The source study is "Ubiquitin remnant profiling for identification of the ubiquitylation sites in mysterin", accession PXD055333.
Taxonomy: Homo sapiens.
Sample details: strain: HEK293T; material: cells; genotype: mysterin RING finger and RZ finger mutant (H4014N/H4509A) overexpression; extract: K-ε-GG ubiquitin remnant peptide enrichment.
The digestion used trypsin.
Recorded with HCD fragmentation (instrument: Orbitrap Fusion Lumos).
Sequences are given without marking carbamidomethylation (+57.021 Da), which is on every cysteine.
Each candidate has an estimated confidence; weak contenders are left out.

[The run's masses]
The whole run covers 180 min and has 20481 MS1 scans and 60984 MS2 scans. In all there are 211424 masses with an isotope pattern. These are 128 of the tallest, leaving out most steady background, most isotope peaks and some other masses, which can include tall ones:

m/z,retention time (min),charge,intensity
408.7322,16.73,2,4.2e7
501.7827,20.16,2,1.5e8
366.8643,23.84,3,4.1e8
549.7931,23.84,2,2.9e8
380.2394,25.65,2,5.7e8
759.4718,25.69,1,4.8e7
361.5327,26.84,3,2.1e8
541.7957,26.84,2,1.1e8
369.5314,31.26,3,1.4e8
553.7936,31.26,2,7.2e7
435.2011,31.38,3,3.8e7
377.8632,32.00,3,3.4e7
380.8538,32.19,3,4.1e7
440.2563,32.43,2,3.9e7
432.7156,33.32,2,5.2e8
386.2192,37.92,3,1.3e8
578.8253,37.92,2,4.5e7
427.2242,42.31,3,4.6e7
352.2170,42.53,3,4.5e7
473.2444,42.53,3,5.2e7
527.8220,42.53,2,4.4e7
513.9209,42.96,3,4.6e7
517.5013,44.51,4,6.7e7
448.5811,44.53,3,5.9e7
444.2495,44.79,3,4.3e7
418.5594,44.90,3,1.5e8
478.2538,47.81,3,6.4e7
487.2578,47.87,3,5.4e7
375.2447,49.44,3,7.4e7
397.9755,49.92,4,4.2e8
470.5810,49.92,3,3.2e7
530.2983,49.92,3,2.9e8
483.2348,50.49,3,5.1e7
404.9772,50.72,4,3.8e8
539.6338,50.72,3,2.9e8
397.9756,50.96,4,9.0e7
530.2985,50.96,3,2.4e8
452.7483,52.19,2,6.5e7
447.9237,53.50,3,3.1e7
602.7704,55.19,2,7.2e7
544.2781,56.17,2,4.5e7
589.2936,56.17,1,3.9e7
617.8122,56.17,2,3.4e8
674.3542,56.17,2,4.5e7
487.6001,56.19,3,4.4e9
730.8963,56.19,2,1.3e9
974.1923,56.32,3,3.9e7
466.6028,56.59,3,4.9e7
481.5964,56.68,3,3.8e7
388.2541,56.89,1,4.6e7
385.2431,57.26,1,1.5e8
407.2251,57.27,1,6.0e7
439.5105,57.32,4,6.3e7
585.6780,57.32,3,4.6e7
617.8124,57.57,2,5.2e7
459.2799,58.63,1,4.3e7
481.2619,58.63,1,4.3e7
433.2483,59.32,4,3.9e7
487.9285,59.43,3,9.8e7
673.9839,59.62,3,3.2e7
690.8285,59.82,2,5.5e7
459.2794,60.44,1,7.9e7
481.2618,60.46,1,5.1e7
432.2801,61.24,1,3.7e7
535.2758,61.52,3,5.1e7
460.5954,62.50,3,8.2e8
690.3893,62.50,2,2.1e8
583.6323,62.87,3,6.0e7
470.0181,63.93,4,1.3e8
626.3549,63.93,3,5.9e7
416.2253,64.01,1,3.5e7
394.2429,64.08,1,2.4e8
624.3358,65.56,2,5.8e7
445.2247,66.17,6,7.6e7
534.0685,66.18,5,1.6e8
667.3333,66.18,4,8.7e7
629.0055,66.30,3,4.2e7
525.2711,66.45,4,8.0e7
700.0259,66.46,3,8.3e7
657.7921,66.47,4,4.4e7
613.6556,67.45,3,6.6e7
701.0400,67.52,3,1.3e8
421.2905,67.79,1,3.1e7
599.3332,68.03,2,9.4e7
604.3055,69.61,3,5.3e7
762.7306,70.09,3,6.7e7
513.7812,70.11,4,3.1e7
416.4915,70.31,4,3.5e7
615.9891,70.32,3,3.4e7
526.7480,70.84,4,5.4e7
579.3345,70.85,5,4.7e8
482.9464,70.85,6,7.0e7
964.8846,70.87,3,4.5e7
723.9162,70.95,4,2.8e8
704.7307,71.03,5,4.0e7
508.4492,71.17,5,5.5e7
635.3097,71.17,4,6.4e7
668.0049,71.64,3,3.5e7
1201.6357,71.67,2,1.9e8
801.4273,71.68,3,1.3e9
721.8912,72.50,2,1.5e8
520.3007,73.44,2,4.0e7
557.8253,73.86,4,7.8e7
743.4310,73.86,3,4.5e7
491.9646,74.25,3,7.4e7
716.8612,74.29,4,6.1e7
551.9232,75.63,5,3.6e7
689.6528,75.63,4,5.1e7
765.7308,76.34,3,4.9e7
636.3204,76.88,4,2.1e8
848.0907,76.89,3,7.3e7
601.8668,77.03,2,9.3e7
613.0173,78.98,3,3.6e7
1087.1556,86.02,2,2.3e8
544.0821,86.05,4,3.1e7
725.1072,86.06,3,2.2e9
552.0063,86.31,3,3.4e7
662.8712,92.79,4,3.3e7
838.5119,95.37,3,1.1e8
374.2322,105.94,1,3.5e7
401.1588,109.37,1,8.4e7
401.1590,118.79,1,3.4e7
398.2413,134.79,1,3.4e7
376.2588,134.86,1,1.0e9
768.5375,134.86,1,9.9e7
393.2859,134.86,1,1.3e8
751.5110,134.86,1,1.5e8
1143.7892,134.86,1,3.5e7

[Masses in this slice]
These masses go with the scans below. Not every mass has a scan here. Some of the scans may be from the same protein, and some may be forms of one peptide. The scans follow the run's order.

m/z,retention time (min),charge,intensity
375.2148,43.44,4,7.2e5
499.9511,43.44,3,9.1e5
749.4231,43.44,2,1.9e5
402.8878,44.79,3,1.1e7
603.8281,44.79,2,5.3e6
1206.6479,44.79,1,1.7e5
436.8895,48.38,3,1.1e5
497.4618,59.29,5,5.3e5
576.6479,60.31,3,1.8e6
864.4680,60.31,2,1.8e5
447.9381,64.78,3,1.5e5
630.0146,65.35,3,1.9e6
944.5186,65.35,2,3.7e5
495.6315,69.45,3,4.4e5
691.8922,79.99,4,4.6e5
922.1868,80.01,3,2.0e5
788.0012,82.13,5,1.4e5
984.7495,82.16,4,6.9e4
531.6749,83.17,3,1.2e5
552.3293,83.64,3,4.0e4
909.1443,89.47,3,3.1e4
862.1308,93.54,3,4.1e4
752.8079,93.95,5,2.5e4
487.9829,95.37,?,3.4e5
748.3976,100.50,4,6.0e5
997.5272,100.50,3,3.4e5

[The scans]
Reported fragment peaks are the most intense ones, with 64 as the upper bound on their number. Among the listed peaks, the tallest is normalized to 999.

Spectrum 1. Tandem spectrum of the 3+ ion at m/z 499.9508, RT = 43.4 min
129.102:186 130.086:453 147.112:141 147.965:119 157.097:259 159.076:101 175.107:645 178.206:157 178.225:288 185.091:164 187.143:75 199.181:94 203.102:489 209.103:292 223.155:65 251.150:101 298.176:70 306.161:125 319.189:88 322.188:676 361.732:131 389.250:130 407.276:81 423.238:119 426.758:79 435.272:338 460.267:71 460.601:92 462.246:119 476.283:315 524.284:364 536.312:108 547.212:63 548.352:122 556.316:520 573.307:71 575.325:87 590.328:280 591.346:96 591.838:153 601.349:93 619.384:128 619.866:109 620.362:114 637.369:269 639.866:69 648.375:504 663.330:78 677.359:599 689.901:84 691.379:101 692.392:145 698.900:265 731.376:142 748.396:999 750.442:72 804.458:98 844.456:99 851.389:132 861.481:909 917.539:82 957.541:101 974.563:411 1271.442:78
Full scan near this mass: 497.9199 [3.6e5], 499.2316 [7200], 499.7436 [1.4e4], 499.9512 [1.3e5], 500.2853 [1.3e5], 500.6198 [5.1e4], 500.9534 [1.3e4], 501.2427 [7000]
Leading candidate: TTLAHIIASNSK(gg)K (prob. 0.99)
Source protein: ATPase WRNIP1 (WRNIP1, Q96S55)
Ions assigned: 129.102 is y1-H2O, 130.086 is y1-NH3, 147.112 is y1, 159.076 is AS internal, 175.107 is a2, 185.091 is b2-H2O, 203.102 is b2, 209.103 is AH internal, 223.155 is HI-CO internal, 251.150 is HI internal, 298.176 is b3-H2O, 319.189 is b6²⁺, 322.188 is LAH internal, 389.250 is y2, 423.238 is TLAH internal, 435.272 is LAHI internal, 476.283 is y3, 524.284 is b5, 556.316 is y9²⁺, 573.307 is y4-NH3, 590.328 is y4, 591.838 is y10²⁺, 637.369 is b6, 639.866 is y11-NH3²⁺, 648.375 is y11²⁺, 677.359 is y5, 689.901 is y12-H2O²⁺, 698.900 is y12²⁺, 731.376 is y6-NH3, 748.396 is y6, 844.456 is y7-NH3, 861.481 is y7, 957.541 is y8-NH3, 974.563 is y8

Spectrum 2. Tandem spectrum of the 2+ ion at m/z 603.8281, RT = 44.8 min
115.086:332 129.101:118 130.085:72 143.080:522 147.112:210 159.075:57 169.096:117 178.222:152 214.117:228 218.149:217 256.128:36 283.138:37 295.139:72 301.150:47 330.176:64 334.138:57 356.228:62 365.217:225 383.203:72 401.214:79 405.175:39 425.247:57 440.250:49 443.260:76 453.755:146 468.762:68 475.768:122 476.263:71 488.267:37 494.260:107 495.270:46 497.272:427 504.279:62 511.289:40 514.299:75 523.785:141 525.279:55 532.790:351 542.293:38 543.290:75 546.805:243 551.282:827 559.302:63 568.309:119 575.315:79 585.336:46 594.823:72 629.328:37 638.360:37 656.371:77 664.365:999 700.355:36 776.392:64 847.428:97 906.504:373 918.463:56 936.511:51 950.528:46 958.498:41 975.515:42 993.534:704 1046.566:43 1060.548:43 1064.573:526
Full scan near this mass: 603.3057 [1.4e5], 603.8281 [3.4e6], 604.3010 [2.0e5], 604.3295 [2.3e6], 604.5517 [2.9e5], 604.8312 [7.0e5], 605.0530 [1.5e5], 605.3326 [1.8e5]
Leading candidate: AAASK(gg)LGEFAK (prob. 0.99)
Source protein: Serine/threonine-protein phosphatase 2A 65 kDa regulatory subunit A alpha isoform (PPP2R1A, P30153) (or a close relative)
Ions assigned: 115.086 is a2, 129.101 is y1-H2O, 130.085 is y1-NH3, 143.080 is b2, 147.112 is y1, 159.075 is AS internal, 214.117 is b3, 218.149 is y2, 283.138 is b4-H2O, 301.150 is b4, 330.176 is SK(gg) internal, 334.138 is GEF internal, 356.228 is K(gg)L internal, 365.217 is y3, 383.203 is ASK(gg)-H2O internal, 401.214 is ASK(gg) internal, 405.175 is GEFA internal, 425.247 is SK(gg)L-H2O internal, 443.260 is SK(gg)L internal, 453.755 is y7²⁺, 488.267 is y8-H2O²⁺, 494.260 is y4, 497.272 is y8²⁺, 514.299 is ASK(gg)L internal, 523.785 is y9-H2O²⁺, 525.279 is b5-H2O, 532.790 is y9²⁺, 542.293 is K(gg)LGE internal, 543.290 is b5, 551.282 is y5, 559.302 is y10-H2O²⁺, 568.309 is y10²⁺, 594.823 is p-H2O²⁺, 638.360 is b6-H2O, 656.371 is b6, 664.365 is y6, 906.504 is y7, 975.515 is y8-H2O, 993.534 is y8, 1046.566 is y9-H2O, 1060.548 is b10, 1064.573 is y9

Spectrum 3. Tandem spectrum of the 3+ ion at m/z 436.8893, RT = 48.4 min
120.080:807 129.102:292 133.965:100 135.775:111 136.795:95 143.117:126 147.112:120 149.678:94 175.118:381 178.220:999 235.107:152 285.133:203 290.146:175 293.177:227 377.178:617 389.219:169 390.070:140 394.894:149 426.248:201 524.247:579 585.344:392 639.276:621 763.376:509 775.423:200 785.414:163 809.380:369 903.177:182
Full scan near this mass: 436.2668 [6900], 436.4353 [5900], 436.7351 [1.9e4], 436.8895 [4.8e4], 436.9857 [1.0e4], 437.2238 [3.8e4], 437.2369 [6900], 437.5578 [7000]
Leading candidate: VGTK(gg)GLDFSDR (prob. 0.99)
Source protein: Dynactin subunit 2 (DCTN2, Q13561)
Ions assigned: 120.080 is immonium F, 129.102 is a2, 175.118 is y1, 235.107 is FS internal, 290.146 is y2, 377.178 is y3, 524.247 is y4, 639.276 is y5, 785.414 is b7, 809.380 is y7

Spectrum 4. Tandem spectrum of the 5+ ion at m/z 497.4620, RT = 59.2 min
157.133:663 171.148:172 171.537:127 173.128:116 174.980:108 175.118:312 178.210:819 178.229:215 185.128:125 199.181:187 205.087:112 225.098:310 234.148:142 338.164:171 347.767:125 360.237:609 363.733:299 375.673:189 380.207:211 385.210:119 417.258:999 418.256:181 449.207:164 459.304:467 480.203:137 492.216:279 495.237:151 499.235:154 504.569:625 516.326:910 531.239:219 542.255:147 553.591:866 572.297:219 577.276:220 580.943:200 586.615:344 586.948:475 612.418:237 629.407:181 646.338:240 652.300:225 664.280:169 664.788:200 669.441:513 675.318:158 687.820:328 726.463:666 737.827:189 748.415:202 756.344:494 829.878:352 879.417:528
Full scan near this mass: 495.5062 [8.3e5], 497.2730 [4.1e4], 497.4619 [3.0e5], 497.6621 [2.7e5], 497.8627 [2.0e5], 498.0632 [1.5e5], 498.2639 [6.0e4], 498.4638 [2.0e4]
Leading candidate: AISHEHSPSDLEAHFVPLVK(gg)R (prob. 0.99)
Source protein: Serine/threonine-protein phosphatase 2A 65 kDa regulatory subunit A alpha isoform (PPP2R1A, P30153)
Ions assigned: 157.133 is a2, 175.118 is y1, 185.128 is b2, 225.098 is SH internal, 338.164 is b6²⁺, 363.733 is y5²⁺, 417.258 is y2, 504.569 is b14³⁺, 516.326 is y3, 531.239 is b10²⁺, 553.591 is b15³⁺, 586.615 is b16³⁺, 586.948 is b16³⁺ iso1, 629.407 is y4, 652.300 is b12²⁺, 675.318 is b6, 687.820 is b13²⁺, 726.463 is y5, 756.344 is b14²⁺, 829.878 is b15²⁺, 879.417 is b16²⁺

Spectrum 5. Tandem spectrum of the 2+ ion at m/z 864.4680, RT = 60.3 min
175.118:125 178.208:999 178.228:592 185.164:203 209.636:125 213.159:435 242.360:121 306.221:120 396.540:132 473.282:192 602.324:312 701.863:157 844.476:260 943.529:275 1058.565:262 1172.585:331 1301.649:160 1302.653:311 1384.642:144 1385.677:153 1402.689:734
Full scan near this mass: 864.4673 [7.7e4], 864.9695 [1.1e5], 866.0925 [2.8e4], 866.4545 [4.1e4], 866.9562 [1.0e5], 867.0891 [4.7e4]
Leading candidate: VLITENDVK(gg)EGLQR (prob. 0.99)
Source protein: ATPase WRNIP1 (WRNIP1, Q96S55)
Ions assigned: 175.118 is y1, 185.164 is a2, 213.159 is b2, 473.282 is y4, 602.324 is y5, 943.529 is y7, 1058.565 is y8, 1301.649 is y10, 1402.689 is y11

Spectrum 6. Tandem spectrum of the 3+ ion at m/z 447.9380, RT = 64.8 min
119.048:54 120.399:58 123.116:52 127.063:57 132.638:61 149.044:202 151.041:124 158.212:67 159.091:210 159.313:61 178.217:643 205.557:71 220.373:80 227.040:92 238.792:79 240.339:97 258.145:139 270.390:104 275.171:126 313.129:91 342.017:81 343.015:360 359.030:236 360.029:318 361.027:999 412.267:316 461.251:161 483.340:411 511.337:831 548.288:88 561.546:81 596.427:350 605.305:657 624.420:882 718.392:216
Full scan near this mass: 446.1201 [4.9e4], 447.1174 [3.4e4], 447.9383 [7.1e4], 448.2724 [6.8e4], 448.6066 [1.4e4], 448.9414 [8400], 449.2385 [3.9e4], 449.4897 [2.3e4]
Leading candidate: RVVGVLLGSWQK (prob. 0.99)
Source protein: 26S proteasome non-ATPase regulatory subunit 7 (PSMD7, P51665)
Ions assigned: 159.091 is immonium W, 258.145 is y2-NH3, 275.171 is y2, 412.267 is b4, 461.251 is y3, 483.340 is a5, 511.337 is b5, 548.288 is y4, 596.427 is a6, 605.305 is y5, 624.420 is b6, 718.392 is y6

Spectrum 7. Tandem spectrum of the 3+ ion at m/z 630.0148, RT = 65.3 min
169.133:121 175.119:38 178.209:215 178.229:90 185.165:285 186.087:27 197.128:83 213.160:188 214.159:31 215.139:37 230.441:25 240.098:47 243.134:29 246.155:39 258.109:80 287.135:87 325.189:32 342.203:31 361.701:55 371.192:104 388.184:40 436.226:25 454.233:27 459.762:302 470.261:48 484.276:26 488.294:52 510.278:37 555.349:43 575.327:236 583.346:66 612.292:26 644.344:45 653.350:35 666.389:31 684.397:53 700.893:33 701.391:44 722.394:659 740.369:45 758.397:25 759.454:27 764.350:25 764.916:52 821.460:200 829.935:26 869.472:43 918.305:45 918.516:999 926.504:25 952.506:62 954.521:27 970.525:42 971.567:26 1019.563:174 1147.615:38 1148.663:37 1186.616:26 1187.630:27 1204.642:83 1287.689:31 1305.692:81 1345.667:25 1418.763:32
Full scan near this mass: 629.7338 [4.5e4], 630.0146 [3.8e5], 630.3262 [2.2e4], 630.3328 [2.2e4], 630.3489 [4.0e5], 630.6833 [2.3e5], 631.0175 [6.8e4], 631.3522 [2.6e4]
Leading candidate: VLEQLTGQTPVFSK(gg)AR (prob. 0.99)
Source protein: Large ribosomal subunit protein uL5 (RPL11, P62913)
Ions assigned: 169.133 is PV-CO internal, 175.119 is y1, 185.165 is a2, 186.087 is GQ internal, 197.128 is PV internal, 213.160 is b2, 215.139 is LT internal, 240.098 is EQ-H2O internal, 243.134 is LE internal, 246.155 is y2, 258.109 is EQ internal, 287.135 is TGQ internal, 342.203 is b3, 361.701 is y5²⁺, 371.192 is LEQ internal, 388.184 is TGQT internal, 459.762 is y7²⁺, 470.261 is b4, 484.276 is LEQL internal, 488.294 is y3, 555.349 is a5, 575.327 is y4, 583.346 is b5, 644.344 is y11-H2O²⁺, 653.350 is y11²⁺, 666.389 is b6-H2O, 684.397 is b6, 722.394 is y5, 764.916 is y13-H2O²⁺, 821.460 is y6, 829.935 is y14-NH3²⁺, 869.472 is b8, 918.516 is y7, 952.506 is b9-H2O, 970.525 is b9, 1019.563 is y8, 1147.615 is y9, 1204.642 is y10, 1287.689 is y11-H2O, 1305.692 is y11, 1418.763 is y12

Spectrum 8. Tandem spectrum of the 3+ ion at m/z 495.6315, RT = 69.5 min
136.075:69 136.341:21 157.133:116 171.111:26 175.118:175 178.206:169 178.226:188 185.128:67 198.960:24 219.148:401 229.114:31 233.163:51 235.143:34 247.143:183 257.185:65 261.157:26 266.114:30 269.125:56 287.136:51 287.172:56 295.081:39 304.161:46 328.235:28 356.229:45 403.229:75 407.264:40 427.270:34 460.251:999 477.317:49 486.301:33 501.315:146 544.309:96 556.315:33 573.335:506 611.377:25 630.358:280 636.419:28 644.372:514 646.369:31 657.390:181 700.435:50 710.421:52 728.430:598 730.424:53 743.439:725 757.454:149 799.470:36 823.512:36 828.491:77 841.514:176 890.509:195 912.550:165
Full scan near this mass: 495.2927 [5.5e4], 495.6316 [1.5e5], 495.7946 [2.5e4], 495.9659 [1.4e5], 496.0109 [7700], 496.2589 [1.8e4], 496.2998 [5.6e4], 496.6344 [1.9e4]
Leading candidate: K(gg)LSTIALALGVER (prob. 0.99)
Source protein: Serine/threonine-protein phosphatase 2A 65 kDa regulatory subunit A alpha isoform (PPP2R1A, P30153) (or a close relative)
Ions assigned: 157.133 is IA-CO internal, 171.111 is LG internal, 175.118 is y1, 185.128 is IA internal, 287.136 is y2-NH3, 287.172 is y5²⁺, 304.161 is y2, 328.235 is a2, 356.229 is b2, 403.229 is y3, 460.251 is y4, 544.309 is b4, 573.335 is y5, 644.372 is y6, 657.390 is b5, 700.435 is a6, 710.421 is b6-H2O, 728.430 is b6, 757.454 is y7, 828.491 is y8, 841.514 is b7, 912.550 is b8
Probable second peptide in the scan: VFLENVIR, charge 2, m/z 495.29; its peaks: 247.143 is b2, 501.315 is y4, 630.358 is y5, 743.439 is y6, 890.509 is y7

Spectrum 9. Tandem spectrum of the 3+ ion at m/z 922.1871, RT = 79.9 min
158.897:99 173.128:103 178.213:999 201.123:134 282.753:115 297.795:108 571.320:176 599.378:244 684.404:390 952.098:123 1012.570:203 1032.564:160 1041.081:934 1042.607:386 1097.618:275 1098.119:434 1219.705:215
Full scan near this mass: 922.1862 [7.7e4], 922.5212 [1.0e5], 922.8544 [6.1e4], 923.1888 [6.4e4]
Leading candidate: SLQK(gg)IGPILDNSTLQSEVKPILEK (prob. 0.90)
Source protein: Serine/threonine-protein phosphatase 2A 65 kDa regulatory subunit A alpha isoform (PPP2R1A, P30153)
Ions assigned: 173.128 is a2, 201.123 is b2, 571.320 is b4, 599.378 is y5, 684.404 is b5, 1012.570 is y18²⁺, 1032.564 is y19-NH3²⁺, 1041.081 is y19²⁺, 1042.607 is y9, 1097.618 is y20²⁺, 1098.119 is y20²⁺ iso1

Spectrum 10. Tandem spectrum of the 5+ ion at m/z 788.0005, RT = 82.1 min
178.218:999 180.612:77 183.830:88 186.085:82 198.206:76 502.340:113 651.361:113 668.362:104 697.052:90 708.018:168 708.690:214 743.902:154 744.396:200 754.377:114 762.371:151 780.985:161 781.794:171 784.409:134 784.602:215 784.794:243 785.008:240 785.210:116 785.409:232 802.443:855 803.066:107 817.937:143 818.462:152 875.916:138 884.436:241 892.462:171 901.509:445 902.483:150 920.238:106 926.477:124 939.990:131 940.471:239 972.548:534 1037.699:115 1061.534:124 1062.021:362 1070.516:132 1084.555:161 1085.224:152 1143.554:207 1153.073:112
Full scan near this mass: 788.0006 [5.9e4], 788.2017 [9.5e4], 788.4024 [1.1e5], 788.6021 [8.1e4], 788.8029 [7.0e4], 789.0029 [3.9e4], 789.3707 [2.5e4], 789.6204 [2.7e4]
Leading candidate: QMLQGKPLADTMRPDTLQDYFGQSK(gg)AVGQDTLLR (prob. 0.90)
Source protein: ATPase WRNIP1 (WRNIP1, Q96S55)
Ions assigned: 502.340 is y4, 651.361 is y11²⁺, 668.362 is b6-H2O, 743.902 is y13²⁺, 784.409 is b14²⁺, 784.602 is p-NH3⁵⁺, 785.409 is y7-NH3, 802.443 is y7, 901.509 is y8, 939.990 is b17-H2O²⁺, 940.471 is b17-NH3²⁺, 972.548 is y9, 1061.534 is b19-H2O²⁺, 1062.021 is b19-NH3²⁺, 1143.554 is b20-NH3²⁺

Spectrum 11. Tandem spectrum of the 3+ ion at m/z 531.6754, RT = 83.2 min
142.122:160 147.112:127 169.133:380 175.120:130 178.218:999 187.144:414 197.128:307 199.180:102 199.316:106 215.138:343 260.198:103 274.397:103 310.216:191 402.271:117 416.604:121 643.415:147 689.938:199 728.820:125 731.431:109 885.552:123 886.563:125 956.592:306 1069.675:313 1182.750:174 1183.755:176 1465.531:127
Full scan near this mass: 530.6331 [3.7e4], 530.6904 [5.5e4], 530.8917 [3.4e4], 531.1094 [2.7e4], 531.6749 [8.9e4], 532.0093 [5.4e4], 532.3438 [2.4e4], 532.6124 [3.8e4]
Leading candidate: LTPVLLAK(gg)QLAALK (prob. 0.99)
Source protein: Dynactin subunit 2 (DCTN2, Q13561)
Ions assigned: 147.112 is y1, 187.144 is a2, 197.128 is b2-H2O, 215.138 is b2, 260.198 is y2, 402.271 is y4, 643.415 is y6, 689.938 is y12²⁺, 885.552 is y7, 956.592 is y8, 1069.675 is y9, 1182.750 is y10, 1183.755 is y10 iso1

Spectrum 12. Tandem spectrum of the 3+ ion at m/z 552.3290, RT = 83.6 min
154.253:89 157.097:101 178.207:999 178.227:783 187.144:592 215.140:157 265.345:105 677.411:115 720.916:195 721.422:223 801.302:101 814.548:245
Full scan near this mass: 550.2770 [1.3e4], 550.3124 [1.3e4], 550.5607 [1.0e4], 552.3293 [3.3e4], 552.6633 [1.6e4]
Leading candidate: TLSPEAK(gg)SLLAGLLK (prob. 0.85)
Source protein: RAC-beta serine/threonine-protein kinase (AKT2, P31751)
Ions assigned: 187.144 is y3²⁺, 215.140 is b2, 677.411 is y12²⁺, 720.916 is y13²⁺, 721.422 is y13²⁺ iso1, 814.548 is y8

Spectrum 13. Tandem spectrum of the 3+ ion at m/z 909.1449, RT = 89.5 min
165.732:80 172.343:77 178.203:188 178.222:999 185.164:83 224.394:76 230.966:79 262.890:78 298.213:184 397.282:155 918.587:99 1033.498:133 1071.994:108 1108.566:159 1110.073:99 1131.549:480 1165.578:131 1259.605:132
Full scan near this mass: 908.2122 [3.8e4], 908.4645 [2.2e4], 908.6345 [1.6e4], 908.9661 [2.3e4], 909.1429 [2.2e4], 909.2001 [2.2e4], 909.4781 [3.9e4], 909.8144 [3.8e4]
Leading candidate: LALVISELEGK(gg)AQQPAAELMQDTR (prob. 0.60)
Source protein: Tripartite motif-containing protein 26 (TRIM26, Q12899), if the peptide is right
Ions assigned: 298.213 is b3, 397.282 is b4, 1131.549 is y10, 1259.605 is y11

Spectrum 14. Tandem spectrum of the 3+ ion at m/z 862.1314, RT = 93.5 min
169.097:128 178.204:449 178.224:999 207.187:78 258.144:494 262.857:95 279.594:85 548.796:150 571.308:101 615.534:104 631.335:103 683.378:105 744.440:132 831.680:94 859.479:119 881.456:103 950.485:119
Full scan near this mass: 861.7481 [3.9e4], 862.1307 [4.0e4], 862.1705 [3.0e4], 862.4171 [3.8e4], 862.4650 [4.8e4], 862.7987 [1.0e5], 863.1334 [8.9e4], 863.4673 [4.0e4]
Leading candidate: not identified

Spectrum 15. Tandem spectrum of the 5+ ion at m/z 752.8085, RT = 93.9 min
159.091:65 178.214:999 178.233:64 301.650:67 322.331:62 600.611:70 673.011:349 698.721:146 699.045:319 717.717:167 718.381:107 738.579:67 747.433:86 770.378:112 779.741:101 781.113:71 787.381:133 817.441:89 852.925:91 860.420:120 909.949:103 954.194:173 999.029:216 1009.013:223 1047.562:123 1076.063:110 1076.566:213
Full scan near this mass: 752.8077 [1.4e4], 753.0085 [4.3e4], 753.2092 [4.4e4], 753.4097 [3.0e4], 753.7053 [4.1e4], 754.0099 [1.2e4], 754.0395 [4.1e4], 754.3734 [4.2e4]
Leading candidate: SLLETNEIPSLILWGPPGCGK(gg)TTLAHIIASNSKK (prob. 0.45) / SLLETNEIPSLILWGPPGCGKTTLAHIIASNSK(gg)K (prob. 0.10)
Positional isomers that this scan does not fully resolve.
Source protein: ATPase WRNIP1 (WRNIP1, Q96S55), if the peptide is right
Ions assigned (best match): 159.091 is immonium W, 698.721 is y19³⁺, 717.717 is y20³⁺, 747.433 is y7, 779.741 is y21³⁺, 787.381 is b7, 817.441 is y22³⁺, 954.194 is y26³⁺, 999.029 is y18²⁺, 1047.562 is y19²⁺, 1076.063 is y20²⁺, 1076.566 is y20²⁺ iso1

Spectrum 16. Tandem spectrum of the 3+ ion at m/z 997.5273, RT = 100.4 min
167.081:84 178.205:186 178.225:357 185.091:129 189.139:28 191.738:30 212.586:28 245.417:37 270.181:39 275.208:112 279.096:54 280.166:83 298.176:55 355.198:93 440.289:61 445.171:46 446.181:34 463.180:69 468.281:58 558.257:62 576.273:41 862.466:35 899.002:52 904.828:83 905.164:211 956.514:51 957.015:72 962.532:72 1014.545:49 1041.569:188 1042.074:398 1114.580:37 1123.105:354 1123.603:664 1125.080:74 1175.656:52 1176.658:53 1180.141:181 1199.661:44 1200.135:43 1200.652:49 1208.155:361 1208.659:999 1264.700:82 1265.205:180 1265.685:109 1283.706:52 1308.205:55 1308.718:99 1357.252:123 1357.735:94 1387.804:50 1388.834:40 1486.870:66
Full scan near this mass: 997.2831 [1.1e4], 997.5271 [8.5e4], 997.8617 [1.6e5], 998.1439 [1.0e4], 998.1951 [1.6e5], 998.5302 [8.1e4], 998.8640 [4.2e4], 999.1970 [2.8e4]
Leading candidate: YDPSIGIYGLDFYVVLGRPGFSIADKK (prob. 0.99)
Source protein: Large ribosomal subunit protein uL5 (RPL11, P62913)
Ions assigned: 270.181 is VLG internal, 275.208 is y2, 279.096 is b2, 280.166 is PSI-H2O internal, 298.176 is PSI internal, 355.198 is PSIG internal, 445.171 is b4-H2O, 463.180 is b4, 468.281 is PSIGI internal, 558.257 is b5-H2O, 576.273 is b5, 899.002 is y16²⁺, 904.828 is y25³⁺, 905.164 is y25³⁺ iso1, 956.514 is y17²⁺, 957.015 is y17²⁺ iso1, 962.532 is y9, 1041.569 is y19²⁺, 1042.074 is y19²⁺ iso1, 1114.580 is y20-NH3²⁺, 1123.105 is y20²⁺, 1123.603 is y20²⁺ iso1, 1175.656 is y11, 1176.658 is y11 iso1, 1199.661 is y22-NH3²⁺, 1208.155 is y22²⁺, 1208.659 is y22²⁺ iso1, 1264.700 is y23²⁺, 1265.205 is y23²⁺ iso1, 1308.205 is y24²⁺, 1387.804 is y13, 1486.870 is y14

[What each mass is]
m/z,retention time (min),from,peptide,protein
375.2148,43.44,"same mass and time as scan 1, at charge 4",TTLAHIIASNSK(gg)K,WRNIP1
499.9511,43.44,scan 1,TTLAHIIASNSK(gg)K,WRNIP1
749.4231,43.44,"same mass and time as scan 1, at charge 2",TTLAHIIASNSK(gg)K,WRNIP1
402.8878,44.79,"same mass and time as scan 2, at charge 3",AAASK(gg)LGEFAK,PPP2R1A (or a close relative)
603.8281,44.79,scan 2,AAASK(gg)LGEFAK,PPP2R1A (or a close relative)
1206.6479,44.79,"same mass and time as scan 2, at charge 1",AAASK(gg)LGEFAK,PPP2R1A (or a close relative)
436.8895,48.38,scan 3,VGTK(gg)GLDFSDR,DCTN2
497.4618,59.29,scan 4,AISHEHSPSDLEAHFVPLVK(gg)R,PPP2R1A
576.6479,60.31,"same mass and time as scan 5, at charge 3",VLITENDVK(gg)EGLQR,WRNIP1
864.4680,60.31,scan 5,VLITENDVK(gg)EGLQR,WRNIP1
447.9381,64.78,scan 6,RVVGVLLGSWQK,PSMD7
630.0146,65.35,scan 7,VLEQLTGQTPVFSK(gg)AR,RPL11
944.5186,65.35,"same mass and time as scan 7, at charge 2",VLEQLTGQTPVFSK(gg)AR,RPL11
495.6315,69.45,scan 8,K(gg)LSTIALALGVER,PPP2R1A (or a close relative)
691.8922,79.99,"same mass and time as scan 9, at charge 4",SLQK(gg)IGPILDNSTLQSEVKPILEK,PPP2R1A
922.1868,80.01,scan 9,SLQK(gg)IGPILDNSTLQSEVKPILEK,PPP2R1A
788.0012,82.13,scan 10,QMLQGKPLADTMRPDTLQDYFGQSK(gg)AVGQDTLLR,WRNIP1
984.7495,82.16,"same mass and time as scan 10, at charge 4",QMLQGKPLADTMRPDTLQDYFGQSK(gg)AVGQDTLLR,WRNIP1
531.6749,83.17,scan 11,LTPVLLAK(gg)QLAALK,DCTN2
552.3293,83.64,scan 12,TLSPEAK(gg)SLLAGLLK,AKT2
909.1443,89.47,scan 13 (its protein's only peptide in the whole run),LALVISELEGK(gg)AQQPAAELMQDTR (uncertain),"TRIM26, if the peptide is right (rests on one peptide)"
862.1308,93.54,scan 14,unknown,-
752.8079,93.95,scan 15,SLLETNEIPSLILWGPPGCGK(gg)TTLAHIIASNSKK (only a guess),"WRNIP1, if the peptide is right"
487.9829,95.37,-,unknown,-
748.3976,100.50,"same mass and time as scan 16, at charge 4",YDPSIGIYGLDFYVVLGRPGFSIADKK,RPL11
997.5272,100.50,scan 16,YDPSIGIYGLDFYVVLGRPGFSIADKK,RPL11

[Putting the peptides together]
- Scans 1, 5 and 10: 3 peptides of ATPase WRNIP1 (WRNIP1, Q96S55). These scans cover residues 220-253, 275-287 and 474-487 of its 665 residues. Scan 15 may belong here too.
- Scans 2, 4, 8 and 9: 4 peptides of Serine/threonine-protein phosphatase 2A 65 kDa regulatory subunit A alpha isoform (PPP2R1A, P30153). These scans cover residues 34-46, 114-134, 184-194 and 543-566 of its 589 residues. 2 of the peptides could also come from a close relative.
- Scans 3 and 11: 2 peptides of Dynactin subunit 2 (DCTN2, Q13561). These scans cover residues 62-72 and 133-146 of its 401 residues.
- Scans 7 and 16: 2 peptides of Large ribosomal subunit protein uL5 (RPL11, P62913). These scans cover residues 39-54 and 119-145 of its 178 residues.